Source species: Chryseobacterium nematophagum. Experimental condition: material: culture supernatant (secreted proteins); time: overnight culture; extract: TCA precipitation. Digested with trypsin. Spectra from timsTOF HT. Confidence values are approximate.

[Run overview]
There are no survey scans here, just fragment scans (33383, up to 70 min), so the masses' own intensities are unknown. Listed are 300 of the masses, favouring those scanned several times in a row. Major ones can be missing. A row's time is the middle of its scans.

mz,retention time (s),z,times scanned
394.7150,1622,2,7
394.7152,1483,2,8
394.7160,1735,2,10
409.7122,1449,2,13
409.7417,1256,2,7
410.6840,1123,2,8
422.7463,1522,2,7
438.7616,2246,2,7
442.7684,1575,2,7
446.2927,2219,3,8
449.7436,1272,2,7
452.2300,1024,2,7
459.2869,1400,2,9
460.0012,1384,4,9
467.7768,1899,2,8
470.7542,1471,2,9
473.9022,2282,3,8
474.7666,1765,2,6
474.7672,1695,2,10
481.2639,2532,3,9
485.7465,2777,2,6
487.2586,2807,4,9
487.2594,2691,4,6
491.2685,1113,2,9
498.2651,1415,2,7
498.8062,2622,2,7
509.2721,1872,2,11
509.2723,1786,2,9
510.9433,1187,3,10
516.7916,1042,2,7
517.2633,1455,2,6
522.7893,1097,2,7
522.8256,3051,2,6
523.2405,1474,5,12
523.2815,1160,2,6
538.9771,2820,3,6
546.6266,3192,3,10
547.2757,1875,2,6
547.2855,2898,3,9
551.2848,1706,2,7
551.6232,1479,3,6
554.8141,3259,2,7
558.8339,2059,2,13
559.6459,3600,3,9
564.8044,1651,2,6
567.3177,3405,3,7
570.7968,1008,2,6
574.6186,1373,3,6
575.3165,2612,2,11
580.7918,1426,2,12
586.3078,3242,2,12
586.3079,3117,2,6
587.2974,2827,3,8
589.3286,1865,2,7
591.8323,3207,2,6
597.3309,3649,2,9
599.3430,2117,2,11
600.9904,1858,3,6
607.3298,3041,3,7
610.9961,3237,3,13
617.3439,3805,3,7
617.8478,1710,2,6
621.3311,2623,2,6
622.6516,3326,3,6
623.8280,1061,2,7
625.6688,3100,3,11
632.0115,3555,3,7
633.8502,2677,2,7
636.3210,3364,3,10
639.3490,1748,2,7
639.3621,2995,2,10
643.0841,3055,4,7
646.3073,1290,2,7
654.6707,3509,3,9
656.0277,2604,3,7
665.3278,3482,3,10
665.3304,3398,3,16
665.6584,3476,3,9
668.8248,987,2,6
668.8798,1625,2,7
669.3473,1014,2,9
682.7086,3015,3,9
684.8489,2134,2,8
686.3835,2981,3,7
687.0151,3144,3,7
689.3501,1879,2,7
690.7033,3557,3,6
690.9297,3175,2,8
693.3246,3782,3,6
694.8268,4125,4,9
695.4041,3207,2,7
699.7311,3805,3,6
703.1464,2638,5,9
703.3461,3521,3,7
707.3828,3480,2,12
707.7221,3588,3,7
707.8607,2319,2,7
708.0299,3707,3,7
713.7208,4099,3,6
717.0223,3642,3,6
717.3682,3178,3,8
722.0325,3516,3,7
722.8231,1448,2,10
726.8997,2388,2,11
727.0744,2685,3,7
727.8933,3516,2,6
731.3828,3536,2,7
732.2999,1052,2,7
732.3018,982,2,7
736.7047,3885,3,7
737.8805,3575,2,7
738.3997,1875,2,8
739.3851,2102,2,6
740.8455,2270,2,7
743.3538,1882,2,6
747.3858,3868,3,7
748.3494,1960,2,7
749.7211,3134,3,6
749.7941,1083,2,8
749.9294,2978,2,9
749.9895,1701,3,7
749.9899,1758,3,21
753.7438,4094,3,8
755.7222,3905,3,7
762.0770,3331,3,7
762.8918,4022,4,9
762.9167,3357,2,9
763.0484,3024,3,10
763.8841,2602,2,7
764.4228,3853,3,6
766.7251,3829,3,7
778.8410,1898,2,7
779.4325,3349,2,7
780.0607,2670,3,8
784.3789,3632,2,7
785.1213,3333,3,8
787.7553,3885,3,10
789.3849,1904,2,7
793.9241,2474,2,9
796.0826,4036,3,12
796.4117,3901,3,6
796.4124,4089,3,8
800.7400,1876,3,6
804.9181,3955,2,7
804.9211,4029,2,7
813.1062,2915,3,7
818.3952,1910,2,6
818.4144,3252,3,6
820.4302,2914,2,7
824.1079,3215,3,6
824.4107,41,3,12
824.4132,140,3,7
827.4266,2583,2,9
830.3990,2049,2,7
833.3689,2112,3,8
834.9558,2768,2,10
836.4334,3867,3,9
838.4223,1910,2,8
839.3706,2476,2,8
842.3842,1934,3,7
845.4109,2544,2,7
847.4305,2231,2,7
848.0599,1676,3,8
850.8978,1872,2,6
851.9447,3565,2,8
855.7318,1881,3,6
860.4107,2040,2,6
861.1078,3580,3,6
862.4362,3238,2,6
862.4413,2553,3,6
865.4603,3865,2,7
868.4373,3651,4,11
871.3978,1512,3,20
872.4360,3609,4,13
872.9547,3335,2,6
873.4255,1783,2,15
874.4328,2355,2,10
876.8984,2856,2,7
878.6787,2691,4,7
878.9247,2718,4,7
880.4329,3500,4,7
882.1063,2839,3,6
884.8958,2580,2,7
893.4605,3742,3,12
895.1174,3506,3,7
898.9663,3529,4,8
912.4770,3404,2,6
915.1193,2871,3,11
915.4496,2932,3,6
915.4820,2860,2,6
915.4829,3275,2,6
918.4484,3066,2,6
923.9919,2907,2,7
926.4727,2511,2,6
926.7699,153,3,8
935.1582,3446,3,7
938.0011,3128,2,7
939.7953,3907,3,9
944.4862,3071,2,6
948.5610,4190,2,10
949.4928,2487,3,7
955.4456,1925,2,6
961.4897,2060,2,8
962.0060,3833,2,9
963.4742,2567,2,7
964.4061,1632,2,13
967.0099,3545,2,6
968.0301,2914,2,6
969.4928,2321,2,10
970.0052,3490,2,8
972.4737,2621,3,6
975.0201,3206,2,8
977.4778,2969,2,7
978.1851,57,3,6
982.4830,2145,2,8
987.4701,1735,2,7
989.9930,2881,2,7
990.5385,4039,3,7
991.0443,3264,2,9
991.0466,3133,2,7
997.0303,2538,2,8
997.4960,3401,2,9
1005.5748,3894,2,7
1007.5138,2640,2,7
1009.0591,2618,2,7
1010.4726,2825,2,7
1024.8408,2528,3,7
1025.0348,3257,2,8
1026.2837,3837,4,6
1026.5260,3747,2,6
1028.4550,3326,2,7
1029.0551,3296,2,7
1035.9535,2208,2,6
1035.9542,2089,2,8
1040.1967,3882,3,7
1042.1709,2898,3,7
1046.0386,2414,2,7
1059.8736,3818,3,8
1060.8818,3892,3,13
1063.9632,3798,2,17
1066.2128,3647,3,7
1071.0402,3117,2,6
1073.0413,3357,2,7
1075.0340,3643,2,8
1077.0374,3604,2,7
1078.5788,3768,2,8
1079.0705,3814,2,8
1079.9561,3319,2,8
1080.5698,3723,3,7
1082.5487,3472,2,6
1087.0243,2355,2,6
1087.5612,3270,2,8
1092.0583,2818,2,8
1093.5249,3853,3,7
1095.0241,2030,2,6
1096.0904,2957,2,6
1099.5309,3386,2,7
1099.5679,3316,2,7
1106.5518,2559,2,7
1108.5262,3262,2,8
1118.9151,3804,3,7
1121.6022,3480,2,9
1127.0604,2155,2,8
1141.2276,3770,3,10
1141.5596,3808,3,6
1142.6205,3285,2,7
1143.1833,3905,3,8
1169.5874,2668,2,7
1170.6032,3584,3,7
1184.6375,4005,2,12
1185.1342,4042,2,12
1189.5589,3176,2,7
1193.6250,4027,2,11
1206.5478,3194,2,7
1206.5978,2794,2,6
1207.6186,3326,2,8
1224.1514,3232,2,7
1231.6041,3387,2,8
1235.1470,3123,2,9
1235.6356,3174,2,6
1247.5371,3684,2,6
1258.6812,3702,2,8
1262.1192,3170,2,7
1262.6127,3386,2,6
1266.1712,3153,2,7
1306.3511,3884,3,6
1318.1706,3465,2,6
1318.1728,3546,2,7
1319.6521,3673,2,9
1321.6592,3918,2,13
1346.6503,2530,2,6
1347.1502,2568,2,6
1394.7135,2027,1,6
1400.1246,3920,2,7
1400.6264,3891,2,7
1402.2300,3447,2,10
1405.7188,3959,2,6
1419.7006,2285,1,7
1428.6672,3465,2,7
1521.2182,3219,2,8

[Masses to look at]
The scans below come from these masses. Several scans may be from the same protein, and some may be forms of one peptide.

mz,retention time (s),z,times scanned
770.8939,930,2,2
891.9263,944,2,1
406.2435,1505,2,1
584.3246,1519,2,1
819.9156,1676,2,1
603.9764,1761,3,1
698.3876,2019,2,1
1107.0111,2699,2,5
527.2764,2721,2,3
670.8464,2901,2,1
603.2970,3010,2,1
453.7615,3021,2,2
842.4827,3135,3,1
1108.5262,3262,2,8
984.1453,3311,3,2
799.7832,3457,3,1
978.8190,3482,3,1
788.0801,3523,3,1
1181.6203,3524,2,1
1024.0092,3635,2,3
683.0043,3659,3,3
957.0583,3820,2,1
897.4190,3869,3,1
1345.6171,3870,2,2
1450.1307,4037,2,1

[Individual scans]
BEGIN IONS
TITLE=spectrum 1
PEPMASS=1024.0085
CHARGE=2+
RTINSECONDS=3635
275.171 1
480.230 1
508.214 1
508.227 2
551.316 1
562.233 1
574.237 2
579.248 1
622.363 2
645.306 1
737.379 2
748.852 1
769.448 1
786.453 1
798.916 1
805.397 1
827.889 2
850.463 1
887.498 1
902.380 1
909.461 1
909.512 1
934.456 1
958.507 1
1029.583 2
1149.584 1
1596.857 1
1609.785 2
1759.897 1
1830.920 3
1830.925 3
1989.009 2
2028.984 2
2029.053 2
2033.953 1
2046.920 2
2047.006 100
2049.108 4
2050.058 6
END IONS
Possible sequences:
1. TDAYQKVEDFIDALYQK (0.90)
Annotated peaks:
2047.006	precursor+
1830.925	y15+
737.379	y6+
622.363	y5+
1609.785	b14+
551.316	y4+
805.397	b14++
1759.897	y14+
748.852	b13++
798.916	y13++
275.171	y2+
579.248	b5+
850.463	y7+
1596.857	y13+

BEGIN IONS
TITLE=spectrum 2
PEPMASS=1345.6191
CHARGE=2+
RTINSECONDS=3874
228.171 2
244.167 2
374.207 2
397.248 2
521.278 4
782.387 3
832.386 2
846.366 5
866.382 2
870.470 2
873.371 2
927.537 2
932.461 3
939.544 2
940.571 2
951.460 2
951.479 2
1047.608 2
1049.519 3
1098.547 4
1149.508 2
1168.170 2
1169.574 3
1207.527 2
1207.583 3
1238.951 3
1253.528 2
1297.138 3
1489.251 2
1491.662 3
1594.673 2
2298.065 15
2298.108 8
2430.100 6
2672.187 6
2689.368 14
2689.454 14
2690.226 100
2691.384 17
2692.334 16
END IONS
Possible sequences:
1. FNMPC[Carbamidomethyl]TITNDANAAAFGEMLFGAAR (0.60)
Annotated peaks:
2690.226	precursor+
2298.065	y22+
846.366	b7-H2O+
1098.547	y10+
521.278	y5+
1169.574	y11+
951.479	y9+

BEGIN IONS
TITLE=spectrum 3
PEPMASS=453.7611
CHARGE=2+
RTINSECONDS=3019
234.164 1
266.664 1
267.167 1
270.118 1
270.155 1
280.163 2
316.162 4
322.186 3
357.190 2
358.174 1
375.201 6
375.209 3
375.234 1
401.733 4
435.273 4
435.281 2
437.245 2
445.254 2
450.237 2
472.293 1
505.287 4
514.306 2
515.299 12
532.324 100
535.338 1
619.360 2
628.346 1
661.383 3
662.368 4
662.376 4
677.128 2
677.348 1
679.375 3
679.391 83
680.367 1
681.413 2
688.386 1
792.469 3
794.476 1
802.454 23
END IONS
Possible sequences:
1. NLFPIFR (0.90)
Annotated peaks:
532.324	y4+
679.391	y5+
515.299	y4-NH3+
375.201	b3+
435.273	y3+
662.368	y5-NH3+
322.186	y2+
792.469	y6+
357.190	b3-H2O+
445.254	precursor-NH3++
266.664	y4++
358.174	b3-NH3+

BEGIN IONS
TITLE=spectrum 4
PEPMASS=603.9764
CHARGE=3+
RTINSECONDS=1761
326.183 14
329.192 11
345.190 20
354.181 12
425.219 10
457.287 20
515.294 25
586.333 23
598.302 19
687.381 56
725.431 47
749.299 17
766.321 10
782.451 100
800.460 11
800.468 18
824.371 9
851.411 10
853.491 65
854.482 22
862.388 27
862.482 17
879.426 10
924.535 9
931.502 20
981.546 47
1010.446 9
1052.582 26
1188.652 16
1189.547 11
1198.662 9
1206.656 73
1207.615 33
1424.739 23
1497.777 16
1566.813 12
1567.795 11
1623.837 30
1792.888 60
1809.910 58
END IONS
Possible sequences:
1. WGAAHNEIMLTEKGPR (0.99)
Annotated peaks:
782.451	y7-H2O+
1809.910	precursor+
687.381	y6+
1623.837	y15+
862.388	b8-NH3+
586.333	y5+
1424.739	y12+
931.502	y8+
457.287	y4+
598.302	precursor-NH3+++
749.299	b7-NH3+
1566.813	y14+
800.460	y7+
329.192	y3+
879.426	b8+
766.321	b7+
1010.446	b9+

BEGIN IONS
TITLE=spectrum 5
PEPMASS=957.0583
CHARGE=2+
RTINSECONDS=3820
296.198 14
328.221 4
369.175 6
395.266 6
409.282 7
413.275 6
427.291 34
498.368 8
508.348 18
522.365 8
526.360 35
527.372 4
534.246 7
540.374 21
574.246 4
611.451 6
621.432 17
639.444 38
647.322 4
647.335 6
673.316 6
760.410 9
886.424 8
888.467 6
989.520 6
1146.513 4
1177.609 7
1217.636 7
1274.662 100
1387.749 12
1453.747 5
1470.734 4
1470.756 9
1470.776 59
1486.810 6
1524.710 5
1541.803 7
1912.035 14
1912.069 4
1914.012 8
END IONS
Possible sequences:
1. VTLIVLPPIYSNVLEDK (0.90)
Annotated peaks:
1274.662	y11+
639.444	b6+
526.360	b5+
427.291	b4+
508.348	b5-H2O+
621.432	b6-H2O+
296.198	b3-H2O+
1387.749	y12+
498.368	a5+
409.282	b4-H2O+
1177.609	y10+
611.451	a6+
1486.810	y13+
328.221	int TLI

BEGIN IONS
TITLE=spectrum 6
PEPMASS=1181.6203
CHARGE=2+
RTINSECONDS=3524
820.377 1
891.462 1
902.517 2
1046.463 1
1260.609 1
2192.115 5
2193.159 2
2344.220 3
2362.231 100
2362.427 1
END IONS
Possible sequences:
1. AVPLAEHLASILTPEFANDPEK (0.90)
Annotated peaks:
2362.231	precursor+
2192.115	y20+
902.517	b9+
820.377	y7+
1260.609	y11+
891.462	y16++
1046.463	y9+

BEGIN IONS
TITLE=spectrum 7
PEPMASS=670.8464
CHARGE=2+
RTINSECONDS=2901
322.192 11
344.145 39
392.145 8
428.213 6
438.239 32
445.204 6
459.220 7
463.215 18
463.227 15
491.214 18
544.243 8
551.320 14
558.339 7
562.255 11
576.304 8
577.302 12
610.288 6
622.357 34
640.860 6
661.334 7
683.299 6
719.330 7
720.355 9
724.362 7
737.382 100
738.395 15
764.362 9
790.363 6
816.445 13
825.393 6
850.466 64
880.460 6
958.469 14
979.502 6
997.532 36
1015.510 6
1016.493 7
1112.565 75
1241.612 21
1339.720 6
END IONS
Against scan 1, this peptide measures about 706.32 Da lighter. Recurring here: that scan's y4+, y5+, y6+ and y7+.
Possible sequences:
1. VEDFIDALYQK (0.99)
Annotated peaks:
737.382	y6+
1112.565	y9+
850.466	y7+
344.145	b3+
997.532	y8+
622.357	y5+
438.239	y3+
1241.612	y10+
491.214	b4+
551.320	y4+
720.355	y6-NH3+
392.145	int EDF
719.330	b6+
790.363	b7+

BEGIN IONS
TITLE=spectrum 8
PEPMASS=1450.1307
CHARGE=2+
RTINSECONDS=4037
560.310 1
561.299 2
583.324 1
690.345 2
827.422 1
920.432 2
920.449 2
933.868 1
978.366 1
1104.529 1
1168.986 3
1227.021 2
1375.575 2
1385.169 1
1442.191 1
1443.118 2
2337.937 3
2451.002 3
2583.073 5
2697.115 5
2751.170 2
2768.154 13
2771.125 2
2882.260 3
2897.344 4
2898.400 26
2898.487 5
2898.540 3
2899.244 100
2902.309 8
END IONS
Possible sequences: unidentified

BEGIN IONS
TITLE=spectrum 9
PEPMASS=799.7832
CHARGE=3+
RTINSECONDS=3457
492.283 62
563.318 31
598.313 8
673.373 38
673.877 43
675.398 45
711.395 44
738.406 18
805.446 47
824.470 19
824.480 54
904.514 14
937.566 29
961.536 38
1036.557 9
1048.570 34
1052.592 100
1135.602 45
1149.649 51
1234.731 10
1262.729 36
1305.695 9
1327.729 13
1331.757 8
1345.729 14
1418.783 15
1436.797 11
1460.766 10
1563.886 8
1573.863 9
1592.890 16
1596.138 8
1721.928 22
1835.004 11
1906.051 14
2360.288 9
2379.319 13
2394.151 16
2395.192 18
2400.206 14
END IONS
Possible sequences:
1. MNRPVIIIDPLSSGVELAPTFK (0.99)
Annotated peaks:
1052.592	b9+
492.283	y4+
824.480	b7+
1149.649	b10+
805.446	y7+
1135.602	y11+
711.395	b6+
673.877	y13++ isotope
961.536	y9+
673.373	y13++
1262.729	b11+
1048.570	y10+
563.318	y5+
937.566	b8+
1721.928	b16+
738.406	b14-H2O++
1592.890	b15+
1418.783	b13-H2O+
904.514	y8+
1345.729	y13+
1906.051	b18+
1327.729	y13-H2O+
1835.004	b17+
1436.797	b13+
1460.766	y14+
1234.731	a11+
1573.863	y15+
598.313	b5+
1331.757	b12-H2O+

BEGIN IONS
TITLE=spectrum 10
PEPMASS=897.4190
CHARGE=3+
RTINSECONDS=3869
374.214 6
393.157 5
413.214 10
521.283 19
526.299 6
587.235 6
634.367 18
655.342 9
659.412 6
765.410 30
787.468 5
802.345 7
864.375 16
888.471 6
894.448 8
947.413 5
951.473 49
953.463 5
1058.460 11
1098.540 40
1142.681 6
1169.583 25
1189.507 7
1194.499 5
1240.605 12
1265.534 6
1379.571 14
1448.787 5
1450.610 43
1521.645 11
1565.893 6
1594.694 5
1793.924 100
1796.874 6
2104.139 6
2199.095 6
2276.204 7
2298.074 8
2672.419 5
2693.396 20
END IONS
Possible sequences:
1. FNMPC[Carbamidomethyl]TITNDANAAAFGEMLFGAAR (0.99)
Annotated peaks:
951.473	y9+
1450.610	b13+
1098.540	y10+
765.410	y7+
1169.583	y11+
521.283	y5+
634.367	y6+
864.375	b7+
1379.571	b12+
1240.605	y12+
1521.645	b14+
894.448	y8+
2298.074	y22+
1265.534	b11+
374.214	y4+
393.157	b3+
947.413	b8-H2O+
1194.499	b10+

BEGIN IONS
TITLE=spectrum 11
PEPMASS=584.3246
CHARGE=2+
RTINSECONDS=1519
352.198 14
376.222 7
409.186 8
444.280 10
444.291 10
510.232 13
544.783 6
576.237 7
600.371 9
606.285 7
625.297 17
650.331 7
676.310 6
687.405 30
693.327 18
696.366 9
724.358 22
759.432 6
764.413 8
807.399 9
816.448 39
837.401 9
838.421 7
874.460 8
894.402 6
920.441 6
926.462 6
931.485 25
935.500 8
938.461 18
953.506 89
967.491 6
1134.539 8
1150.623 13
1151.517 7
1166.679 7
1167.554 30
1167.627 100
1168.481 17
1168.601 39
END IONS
Possible sequences:
1. TLHESGVPSLK (0.99)
Annotated peaks:
953.506	y9+
816.448	y8+
687.405	y7+
724.358	b7+
625.297	b6+
352.198	b3+
444.280	y4+
696.366	a7+
600.371	y6+
935.500	y9-H2O+

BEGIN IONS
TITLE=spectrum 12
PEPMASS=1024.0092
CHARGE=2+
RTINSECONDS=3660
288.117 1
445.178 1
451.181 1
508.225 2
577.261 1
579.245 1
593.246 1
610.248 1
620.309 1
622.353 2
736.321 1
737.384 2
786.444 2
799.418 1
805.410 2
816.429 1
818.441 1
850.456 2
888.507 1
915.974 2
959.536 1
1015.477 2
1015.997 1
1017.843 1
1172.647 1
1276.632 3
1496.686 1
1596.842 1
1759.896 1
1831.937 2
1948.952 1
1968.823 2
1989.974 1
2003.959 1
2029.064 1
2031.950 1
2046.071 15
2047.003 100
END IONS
The same precursor as scan 1 and at about the same time. Shared peaks include that scan's b5+, y5+, y6+, y7+, y13+ and y14+.
Possible sequences:
1. TDAYQKVEDFIDALYQK (0.90)
Annotated peaks:
2047.003	precursor+
622.353	y5+
850.456	y7+
737.384	y6+
915.974	y15++
1015.477	precursor-NH3++
451.181	b4+
1596.842	y13+
1759.896	y14+
288.117	b3+
1496.686	b13+
579.245	b5+

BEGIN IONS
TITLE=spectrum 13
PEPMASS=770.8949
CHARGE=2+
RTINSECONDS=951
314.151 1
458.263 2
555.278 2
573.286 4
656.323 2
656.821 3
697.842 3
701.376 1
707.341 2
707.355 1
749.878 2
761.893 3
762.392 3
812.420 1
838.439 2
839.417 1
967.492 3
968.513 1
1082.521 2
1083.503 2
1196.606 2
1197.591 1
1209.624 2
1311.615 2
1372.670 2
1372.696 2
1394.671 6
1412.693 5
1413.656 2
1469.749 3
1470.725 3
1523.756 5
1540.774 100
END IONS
Possible sequences: unidentified

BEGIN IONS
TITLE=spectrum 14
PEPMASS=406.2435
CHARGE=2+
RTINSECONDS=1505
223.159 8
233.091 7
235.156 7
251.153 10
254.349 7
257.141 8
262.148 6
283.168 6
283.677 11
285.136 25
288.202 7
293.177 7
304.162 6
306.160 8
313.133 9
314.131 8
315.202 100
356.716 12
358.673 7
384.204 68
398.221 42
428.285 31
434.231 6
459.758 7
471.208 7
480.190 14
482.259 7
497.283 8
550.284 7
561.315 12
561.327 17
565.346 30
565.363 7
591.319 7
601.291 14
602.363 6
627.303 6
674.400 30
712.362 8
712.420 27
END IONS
Possible sequences:
1. VFHIPAK (0.98)
Annotated peaks:
315.202	y3+
384.204	b3+
398.221	int FHI
428.285	y4+
565.346	y5+
712.420	y6+
285.136	int FH
356.716	y6++
257.141	int FH-CO
497.283	b4+

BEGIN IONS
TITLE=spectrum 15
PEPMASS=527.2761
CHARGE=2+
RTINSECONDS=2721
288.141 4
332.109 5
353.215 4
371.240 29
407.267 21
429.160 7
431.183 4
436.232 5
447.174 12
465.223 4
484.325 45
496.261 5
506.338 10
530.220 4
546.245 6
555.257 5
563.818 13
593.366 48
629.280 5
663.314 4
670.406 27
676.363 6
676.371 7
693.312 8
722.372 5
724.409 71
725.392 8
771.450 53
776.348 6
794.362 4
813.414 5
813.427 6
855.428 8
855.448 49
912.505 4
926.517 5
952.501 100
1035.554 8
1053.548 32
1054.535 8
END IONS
Possible sequences:
1. TPMMSVFLK (0.99)
Annotated peaks:
952.501	y8+
724.409	y6+
855.448	y7+
593.366	y5+
1053.548	precursor+
407.267	y3+
447.174	int PMMS
506.338	y4+
693.312	int PMMSVF
776.348	b7-H2O+
546.245	int PMMSV
629.280	b6-H2O+
794.362	b7+

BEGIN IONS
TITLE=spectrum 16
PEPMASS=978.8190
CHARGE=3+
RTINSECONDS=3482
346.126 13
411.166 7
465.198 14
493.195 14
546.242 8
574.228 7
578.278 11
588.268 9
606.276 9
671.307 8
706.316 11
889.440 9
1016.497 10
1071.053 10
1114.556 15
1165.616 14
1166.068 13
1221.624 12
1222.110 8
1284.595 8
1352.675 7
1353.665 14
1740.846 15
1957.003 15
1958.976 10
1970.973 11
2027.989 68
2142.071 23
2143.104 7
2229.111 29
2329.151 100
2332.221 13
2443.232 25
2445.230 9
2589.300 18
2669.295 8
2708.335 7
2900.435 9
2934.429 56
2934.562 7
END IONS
Possible sequences:
1. TEDFLTSIGMVALC[Carbamidomethyl]GDRDSILSDYKK (0.90)
Annotated peaks:
2329.151	y21+
2027.989	y18+
2934.429	precursor+
2589.300	y23+
1740.846	y15+
1114.556	y20++
493.195	b4+
465.198	a4+
346.126	b3+
1221.624	y22++
1970.973	y17+
1071.053	y19++
606.276	b5+
588.268	b5-H2O+
889.440	b8-H2O+
1352.675	y24++

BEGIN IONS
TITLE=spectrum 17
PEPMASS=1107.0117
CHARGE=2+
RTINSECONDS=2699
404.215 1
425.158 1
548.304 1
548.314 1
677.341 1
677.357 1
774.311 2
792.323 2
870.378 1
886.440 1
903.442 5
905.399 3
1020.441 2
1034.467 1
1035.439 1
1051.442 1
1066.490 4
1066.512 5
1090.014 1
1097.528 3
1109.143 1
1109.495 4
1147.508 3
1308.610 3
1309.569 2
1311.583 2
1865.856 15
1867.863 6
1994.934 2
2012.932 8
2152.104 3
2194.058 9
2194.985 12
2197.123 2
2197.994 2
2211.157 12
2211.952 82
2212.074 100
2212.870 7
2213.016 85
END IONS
Possible sequences:
1. AEFPESMLNQYPEESINSK (0.90)
Annotated peaks:
2213.016	precursor+
2012.932	y17+
903.442	y8+
1066.512	y9+
1308.610	y11+
905.399	b8+
1147.508	b10+
1994.934	y17-H2O+
792.323	b7+
774.311	b7-H2O+
548.304	y5+
677.341	y6+

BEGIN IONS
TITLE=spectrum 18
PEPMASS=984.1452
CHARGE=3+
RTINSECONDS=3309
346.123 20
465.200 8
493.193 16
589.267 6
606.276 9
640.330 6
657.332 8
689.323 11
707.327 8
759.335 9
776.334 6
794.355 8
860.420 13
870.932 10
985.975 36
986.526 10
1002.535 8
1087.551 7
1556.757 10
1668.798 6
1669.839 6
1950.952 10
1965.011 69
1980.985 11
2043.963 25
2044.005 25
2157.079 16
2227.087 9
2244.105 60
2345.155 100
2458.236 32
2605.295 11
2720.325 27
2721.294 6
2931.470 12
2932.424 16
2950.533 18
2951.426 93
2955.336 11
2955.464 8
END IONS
Against scan 16, the neutral mass is about 15.98 Da heavier. The peaks in common include scan 16's b3+, b4+ and b5+. Shifted by that mass: that scan's y18+ to 2043.963, y21+ to 2345.155, y23+ to 2605.295.
Possible sequences:
1. TEDFLTSIGM[Oxidation]VALC[Carbamidomethyl]GDRDSILSDYKK (0.90)
Annotated peaks:
2345.155	y21+
2244.105	y20+
2458.236	y22+
2720.325	y24+
2043.963	y18+
346.123	b3+
2157.079	y19+
493.193	b4+
689.323	b6-H2O+
2605.295	y23+
870.932	y15++
1556.757	y13+
2227.087	y20-NH3+
606.276	b5+
794.355	b7+
707.327	b6+
465.200	a4+
1669.839	y14+
640.330	y5+
776.334	b7-H2O+

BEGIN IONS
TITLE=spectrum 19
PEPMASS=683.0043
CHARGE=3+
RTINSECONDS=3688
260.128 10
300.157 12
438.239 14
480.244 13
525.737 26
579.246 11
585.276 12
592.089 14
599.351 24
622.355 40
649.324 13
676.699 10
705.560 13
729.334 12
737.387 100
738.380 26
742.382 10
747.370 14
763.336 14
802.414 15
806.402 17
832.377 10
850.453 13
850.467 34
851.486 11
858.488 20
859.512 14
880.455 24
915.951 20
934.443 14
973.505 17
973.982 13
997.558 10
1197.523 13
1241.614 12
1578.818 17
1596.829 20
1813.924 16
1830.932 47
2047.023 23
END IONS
The same neutral mass as scan 1, in a different charge state. Shared peaks include scan 1's b5+, y5+, y6+, y7+, y13+ and y15+.
Possible sequences:
1. TDAYQKVEDFIDALYQK (0.99)
Annotated peaks:
737.387	y6+
1830.932	y15+
622.355	y5+
850.467	y7+
525.737	b9++
880.455	y14++
915.951	y15++
1596.829	y13+
806.402	b7+
1578.818	y13-H2O+
1813.924	y15-NH3+
438.239	y3+
649.324	y16+++
1197.523	b10+
300.157	int IDA
1241.614	y10+
579.246	b5+
260.128	a3+

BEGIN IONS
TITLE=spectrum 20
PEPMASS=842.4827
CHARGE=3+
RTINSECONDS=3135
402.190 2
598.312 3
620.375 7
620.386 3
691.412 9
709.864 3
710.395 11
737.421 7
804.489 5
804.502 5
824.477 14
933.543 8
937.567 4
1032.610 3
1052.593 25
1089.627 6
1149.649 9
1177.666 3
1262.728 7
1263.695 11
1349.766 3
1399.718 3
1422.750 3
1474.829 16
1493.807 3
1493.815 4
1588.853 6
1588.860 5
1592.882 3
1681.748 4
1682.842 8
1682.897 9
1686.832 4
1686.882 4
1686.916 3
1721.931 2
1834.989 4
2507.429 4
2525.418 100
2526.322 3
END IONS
Relative to scan 9, the neutral mass is about 128.10 Da heavier. Shared peaks include scan 9's b7+, b8+, b9+, b10+, b11+, b15+, b16+ and b17+. Moved by the same mass: that scan's y4+ to 620.375 (y5+ here), y5+ to 691.412 (y6+ here), y7+ to 933.543 (y8+ here), y8+ to 1032.610 (y9+ here), y9+ to 1089.627 (y10+ here).
Possible sequences:
1. MNRPVIIIDPLSSGVELAPTFKK (0.99)
Annotated peaks:
2525.418	precursor+
1052.593	b9+
824.477	b7+
710.395	b13-NH3++
1263.695	y12+
691.412	y6+
1149.649	b10+
933.543	y8+
737.421	y14++
1262.728	b11+
620.375	y5+
1089.627	y10+
1588.860	y15+
804.502	y7+
1834.989	b17+
1493.815	b14+
937.567	b8+
1349.766	b12+
1592.882	b15+
1032.610	y9+
598.312	b5+
1721.931	b16+
402.190	b3+

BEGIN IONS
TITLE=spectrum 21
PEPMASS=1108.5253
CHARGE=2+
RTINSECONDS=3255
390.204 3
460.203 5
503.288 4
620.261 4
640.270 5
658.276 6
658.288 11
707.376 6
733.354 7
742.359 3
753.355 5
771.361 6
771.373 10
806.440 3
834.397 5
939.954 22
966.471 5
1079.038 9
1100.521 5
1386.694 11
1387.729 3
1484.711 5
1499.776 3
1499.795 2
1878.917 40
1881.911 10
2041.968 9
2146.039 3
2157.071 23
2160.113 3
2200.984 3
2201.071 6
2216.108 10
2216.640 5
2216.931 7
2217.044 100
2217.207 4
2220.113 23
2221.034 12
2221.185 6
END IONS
Possible sequences: none found
Part of the spectrum fits: SSYPGQITGNMIC[Carbamidomethyl]VGFLEGGK [z=2] - y7+ 707.376, b7+ 733.354, y8+ 806.440, b8+ 834.397, y9+ 966.471

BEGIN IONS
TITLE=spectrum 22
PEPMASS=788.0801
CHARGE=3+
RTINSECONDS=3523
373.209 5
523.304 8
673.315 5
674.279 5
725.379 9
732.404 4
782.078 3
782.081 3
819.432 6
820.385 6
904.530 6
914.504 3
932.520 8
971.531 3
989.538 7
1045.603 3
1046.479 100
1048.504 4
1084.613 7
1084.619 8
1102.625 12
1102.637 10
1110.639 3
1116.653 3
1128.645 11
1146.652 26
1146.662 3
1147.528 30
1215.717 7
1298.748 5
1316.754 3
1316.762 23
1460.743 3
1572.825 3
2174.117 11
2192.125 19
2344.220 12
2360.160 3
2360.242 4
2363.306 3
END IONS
The same neutral mass as scan 6, at another charge and at about the same time. The peaks in common include scan 6's y7+, y9+ and y20+.
Possible sequences:
1. AVPLAEHLASILTPEFANDPEK (0.90)
Annotated peaks:
1046.479	y9+
1147.528	y10+
2192.125	y20+
1102.625	b11+
2174.117	y20-H2O+
1084.613	b11-H2O+
989.538	b10+
1215.717	b12+
820.385	y7+
674.279	int PEFAND
373.209	y3+
673.315	y6+
1298.748	b13-H2O+
1316.754	b13+
782.078	precursor-H2O+++
971.531	b10-H2O+

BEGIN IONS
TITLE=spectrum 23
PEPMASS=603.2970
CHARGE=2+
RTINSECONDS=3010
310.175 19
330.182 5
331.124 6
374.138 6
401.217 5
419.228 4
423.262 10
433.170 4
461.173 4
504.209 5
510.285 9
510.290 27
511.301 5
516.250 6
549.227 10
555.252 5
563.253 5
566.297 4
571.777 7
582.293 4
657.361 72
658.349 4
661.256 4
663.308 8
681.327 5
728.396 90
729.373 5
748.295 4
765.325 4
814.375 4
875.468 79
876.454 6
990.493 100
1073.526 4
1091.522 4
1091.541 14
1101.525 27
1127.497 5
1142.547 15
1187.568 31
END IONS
Possible sequences: no confident match

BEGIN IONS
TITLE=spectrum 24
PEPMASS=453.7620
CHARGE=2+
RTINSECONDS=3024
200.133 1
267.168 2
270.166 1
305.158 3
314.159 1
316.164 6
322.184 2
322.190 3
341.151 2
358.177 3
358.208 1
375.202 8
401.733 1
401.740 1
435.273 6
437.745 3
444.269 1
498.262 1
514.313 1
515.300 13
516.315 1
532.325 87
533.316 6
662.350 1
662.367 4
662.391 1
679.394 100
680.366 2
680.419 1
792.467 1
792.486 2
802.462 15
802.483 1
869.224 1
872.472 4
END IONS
The same precursor as scan 3 and at about the same time. Shared peaks include scan 3's b3+, y2+, y3+, y4+, y5+ and y6+.
Possible sequences:
1. NLFPIFR (0.99)
Annotated peaks:
679.394	y5+
532.325	y4+
515.300	y4-NH3+
375.202	b3+
435.273	y3+
662.367	y5-NH3+
358.177	b3-NH3+
305.158	y2-NH3+
322.190	y2+
792.467	y6+
514.313	y4-H2O+

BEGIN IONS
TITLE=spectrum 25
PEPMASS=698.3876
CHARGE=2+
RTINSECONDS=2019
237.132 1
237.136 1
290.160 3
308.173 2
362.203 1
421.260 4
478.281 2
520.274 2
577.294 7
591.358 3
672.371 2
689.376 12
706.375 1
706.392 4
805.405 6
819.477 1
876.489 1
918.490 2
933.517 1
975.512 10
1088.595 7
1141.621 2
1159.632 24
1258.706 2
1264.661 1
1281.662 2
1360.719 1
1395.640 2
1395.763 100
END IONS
Possible sequences:
1. HVALGIDIGGTNTK (0.99)
Annotated peaks:
1395.763	precursor+
1159.632	y12+
689.376	precursor-H2O++
975.512	y10+
1088.595	y11+
577.294	y6+
805.405	y8+
421.260	b4+
706.392	b7+
290.160	b3-H2O+
591.358	b6+
1258.706	y13+
308.173	b3+
520.274	y5+
918.490	y9+
1141.621	y12-H2O+
478.281	b5+
672.371	y7-H2O+
237.136	b2+
819.477	b8+
876.489	b9+
933.517	b10+
362.203	y3+

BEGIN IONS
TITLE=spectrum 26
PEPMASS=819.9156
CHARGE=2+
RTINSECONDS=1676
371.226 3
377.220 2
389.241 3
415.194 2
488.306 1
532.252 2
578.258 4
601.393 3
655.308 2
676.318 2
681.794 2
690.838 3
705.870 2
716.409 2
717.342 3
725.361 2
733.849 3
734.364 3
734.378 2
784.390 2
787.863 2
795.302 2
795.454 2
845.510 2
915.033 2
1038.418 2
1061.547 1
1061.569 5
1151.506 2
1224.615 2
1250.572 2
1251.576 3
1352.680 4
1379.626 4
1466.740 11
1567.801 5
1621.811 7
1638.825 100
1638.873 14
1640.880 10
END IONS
Possible sequences:
1. ATNQYGC[Carbamidomethyl]KDIVEIK (0.99)
Annotated peaks:
1466.740	y12+
1567.801	y13+
1061.569	y9+
1379.626	b12+
578.258	b5+
1352.680	y11+
389.241	y3+
371.226	y3-H2O+
601.393	y5+
681.794	b12-NH3++
1038.418	b9+
1224.615	y10+
1250.572	b11+
784.390	y13++
716.409	y6+
725.361	y12-NH3++
795.302	b7+
415.194	b4+
1151.506	b10+
488.306	y4+

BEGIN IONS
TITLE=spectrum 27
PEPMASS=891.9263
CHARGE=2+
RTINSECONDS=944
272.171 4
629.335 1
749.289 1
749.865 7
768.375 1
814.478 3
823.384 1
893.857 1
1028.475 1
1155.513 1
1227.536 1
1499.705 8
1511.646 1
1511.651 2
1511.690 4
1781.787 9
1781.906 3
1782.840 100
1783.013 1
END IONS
Possible sequences:
1. FHPKEEEEQKNDPR (0.90)
Annotated peaks:
1782.840	precursor+
749.865	y12++
272.171	y2+
1511.690	b12+
629.335	y5+
768.375	b6+

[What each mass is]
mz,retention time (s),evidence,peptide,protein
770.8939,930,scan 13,no label,-
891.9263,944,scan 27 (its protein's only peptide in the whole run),FHPKEEEEQKNDPR,DUF177 domain-containing protein (A0A3M7TKG2) (rests on one peptide)
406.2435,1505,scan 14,VFHIPAK,ATP-grasp domain-containing protein (A0A3M7LAP3)
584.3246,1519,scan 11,TLHESGVPSLK,ATP-grasp domain-containing protein (A0A3M7LAP3)
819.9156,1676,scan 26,ATNQYGC[Carbamidomethyl]KDIVEIK,Gliding motility-associated C-terminal domain-containing protein (A0A3M7LHI1)
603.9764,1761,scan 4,WGAAHNEIMLTEKGPR,ATP-grasp domain-containing protein (A0A3M7LAP3)
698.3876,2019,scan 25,HVALGIDIGGTNTK,ROK family protein (A0A3M7LF31)
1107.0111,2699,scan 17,AEFPESMLNQYPEESINSK,ROK family protein (A0A3M7LF31)
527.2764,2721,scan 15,TPMMSVFLK,ATP-grasp domain-containing protein (A0A3M7LAP3)
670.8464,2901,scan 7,VEDFIDALYQK,ROK family protein (A0A3M7LF31)
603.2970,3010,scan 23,no label,-
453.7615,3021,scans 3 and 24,NLFPIFR,ROK family protein (A0A3M7LF31)
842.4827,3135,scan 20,MNRPVIIIDPLSSGVELAPTFKK,ATP-grasp domain-containing protein (A0A3M7LAP3)
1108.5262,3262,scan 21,no label,-
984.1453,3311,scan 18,TEDFLTSIGM[Oxidation]VALC[Carbamidomethyl]GDRDSILSDYKK,ATP-grasp domain-containing protein (A0A3M7LAP3)
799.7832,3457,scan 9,MNRPVIIIDPLSSGVELAPTFK,ATP-grasp domain-containing protein (A0A3M7LAP3)
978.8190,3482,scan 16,TEDFLTSIGMVALC[Carbamidomethyl]GDRDSILSDYKK,ATP-grasp domain-containing protein (A0A3M7LAP3)
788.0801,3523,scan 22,AVPLAEHLASILTPEFANDPEK,ATP-grasp domain-containing protein (A0A3M7LAP3)
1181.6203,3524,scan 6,AVPLAEHLASILTPEFANDPEK,ATP-grasp domain-containing protein (A0A3M7LAP3)
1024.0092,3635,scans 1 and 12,TDAYQKVEDFIDALYQK,ROK family protein (A0A3M7LF31)
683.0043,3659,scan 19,TDAYQKVEDFIDALYQK,ROK family protein (A0A3M7LF31)
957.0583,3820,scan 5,VTLIVLPPIYSNVLEDK,Gliding motility-associated C-terminal domain-containing protein (A0A3M7LHI1)
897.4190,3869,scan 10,FNMPC[Carbamidomethyl]TITNDANAAAFGEMLFGAAR,ROK family protein (A0A3M7LF31)
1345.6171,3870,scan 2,FNMPC[Carbamidomethyl]TITNDANAAAFGEMLFGAAR (uncertain),"ROK family protein (A0A3M7LF31), if the peptide is right"
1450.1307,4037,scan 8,no label,-

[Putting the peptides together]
- Scans 1, 3, 7, 10, 12, 17, 19, 24 and 25: 6 peptides of ROK family protein (D1632_01610, A0A3M7LF31). These scans cover residues 9-22, 40-56, 109-133, 207-225 and 289-295 of its 322 residues. Scan 2 may belong here too.
- Scans 4, 6, 9, 11, 14, 15, 16, 18, 20 and 22: 8 peptides of ATP-grasp domain-containing protein (D1632_13325, A0A3M7LAP3). These scans cover residues 1-23, 79-100, 113-123, 160-166, 264-279, 326-334 and 372-397 of its 411 residues.
- Scans 5 and 26: 2 peptides of Gliding motility-associated C-terminal domain-containing protein (D1632_03320, A0A3M7LHI1). These scans cover residues 358-371 and 459-475 of its 695 residues.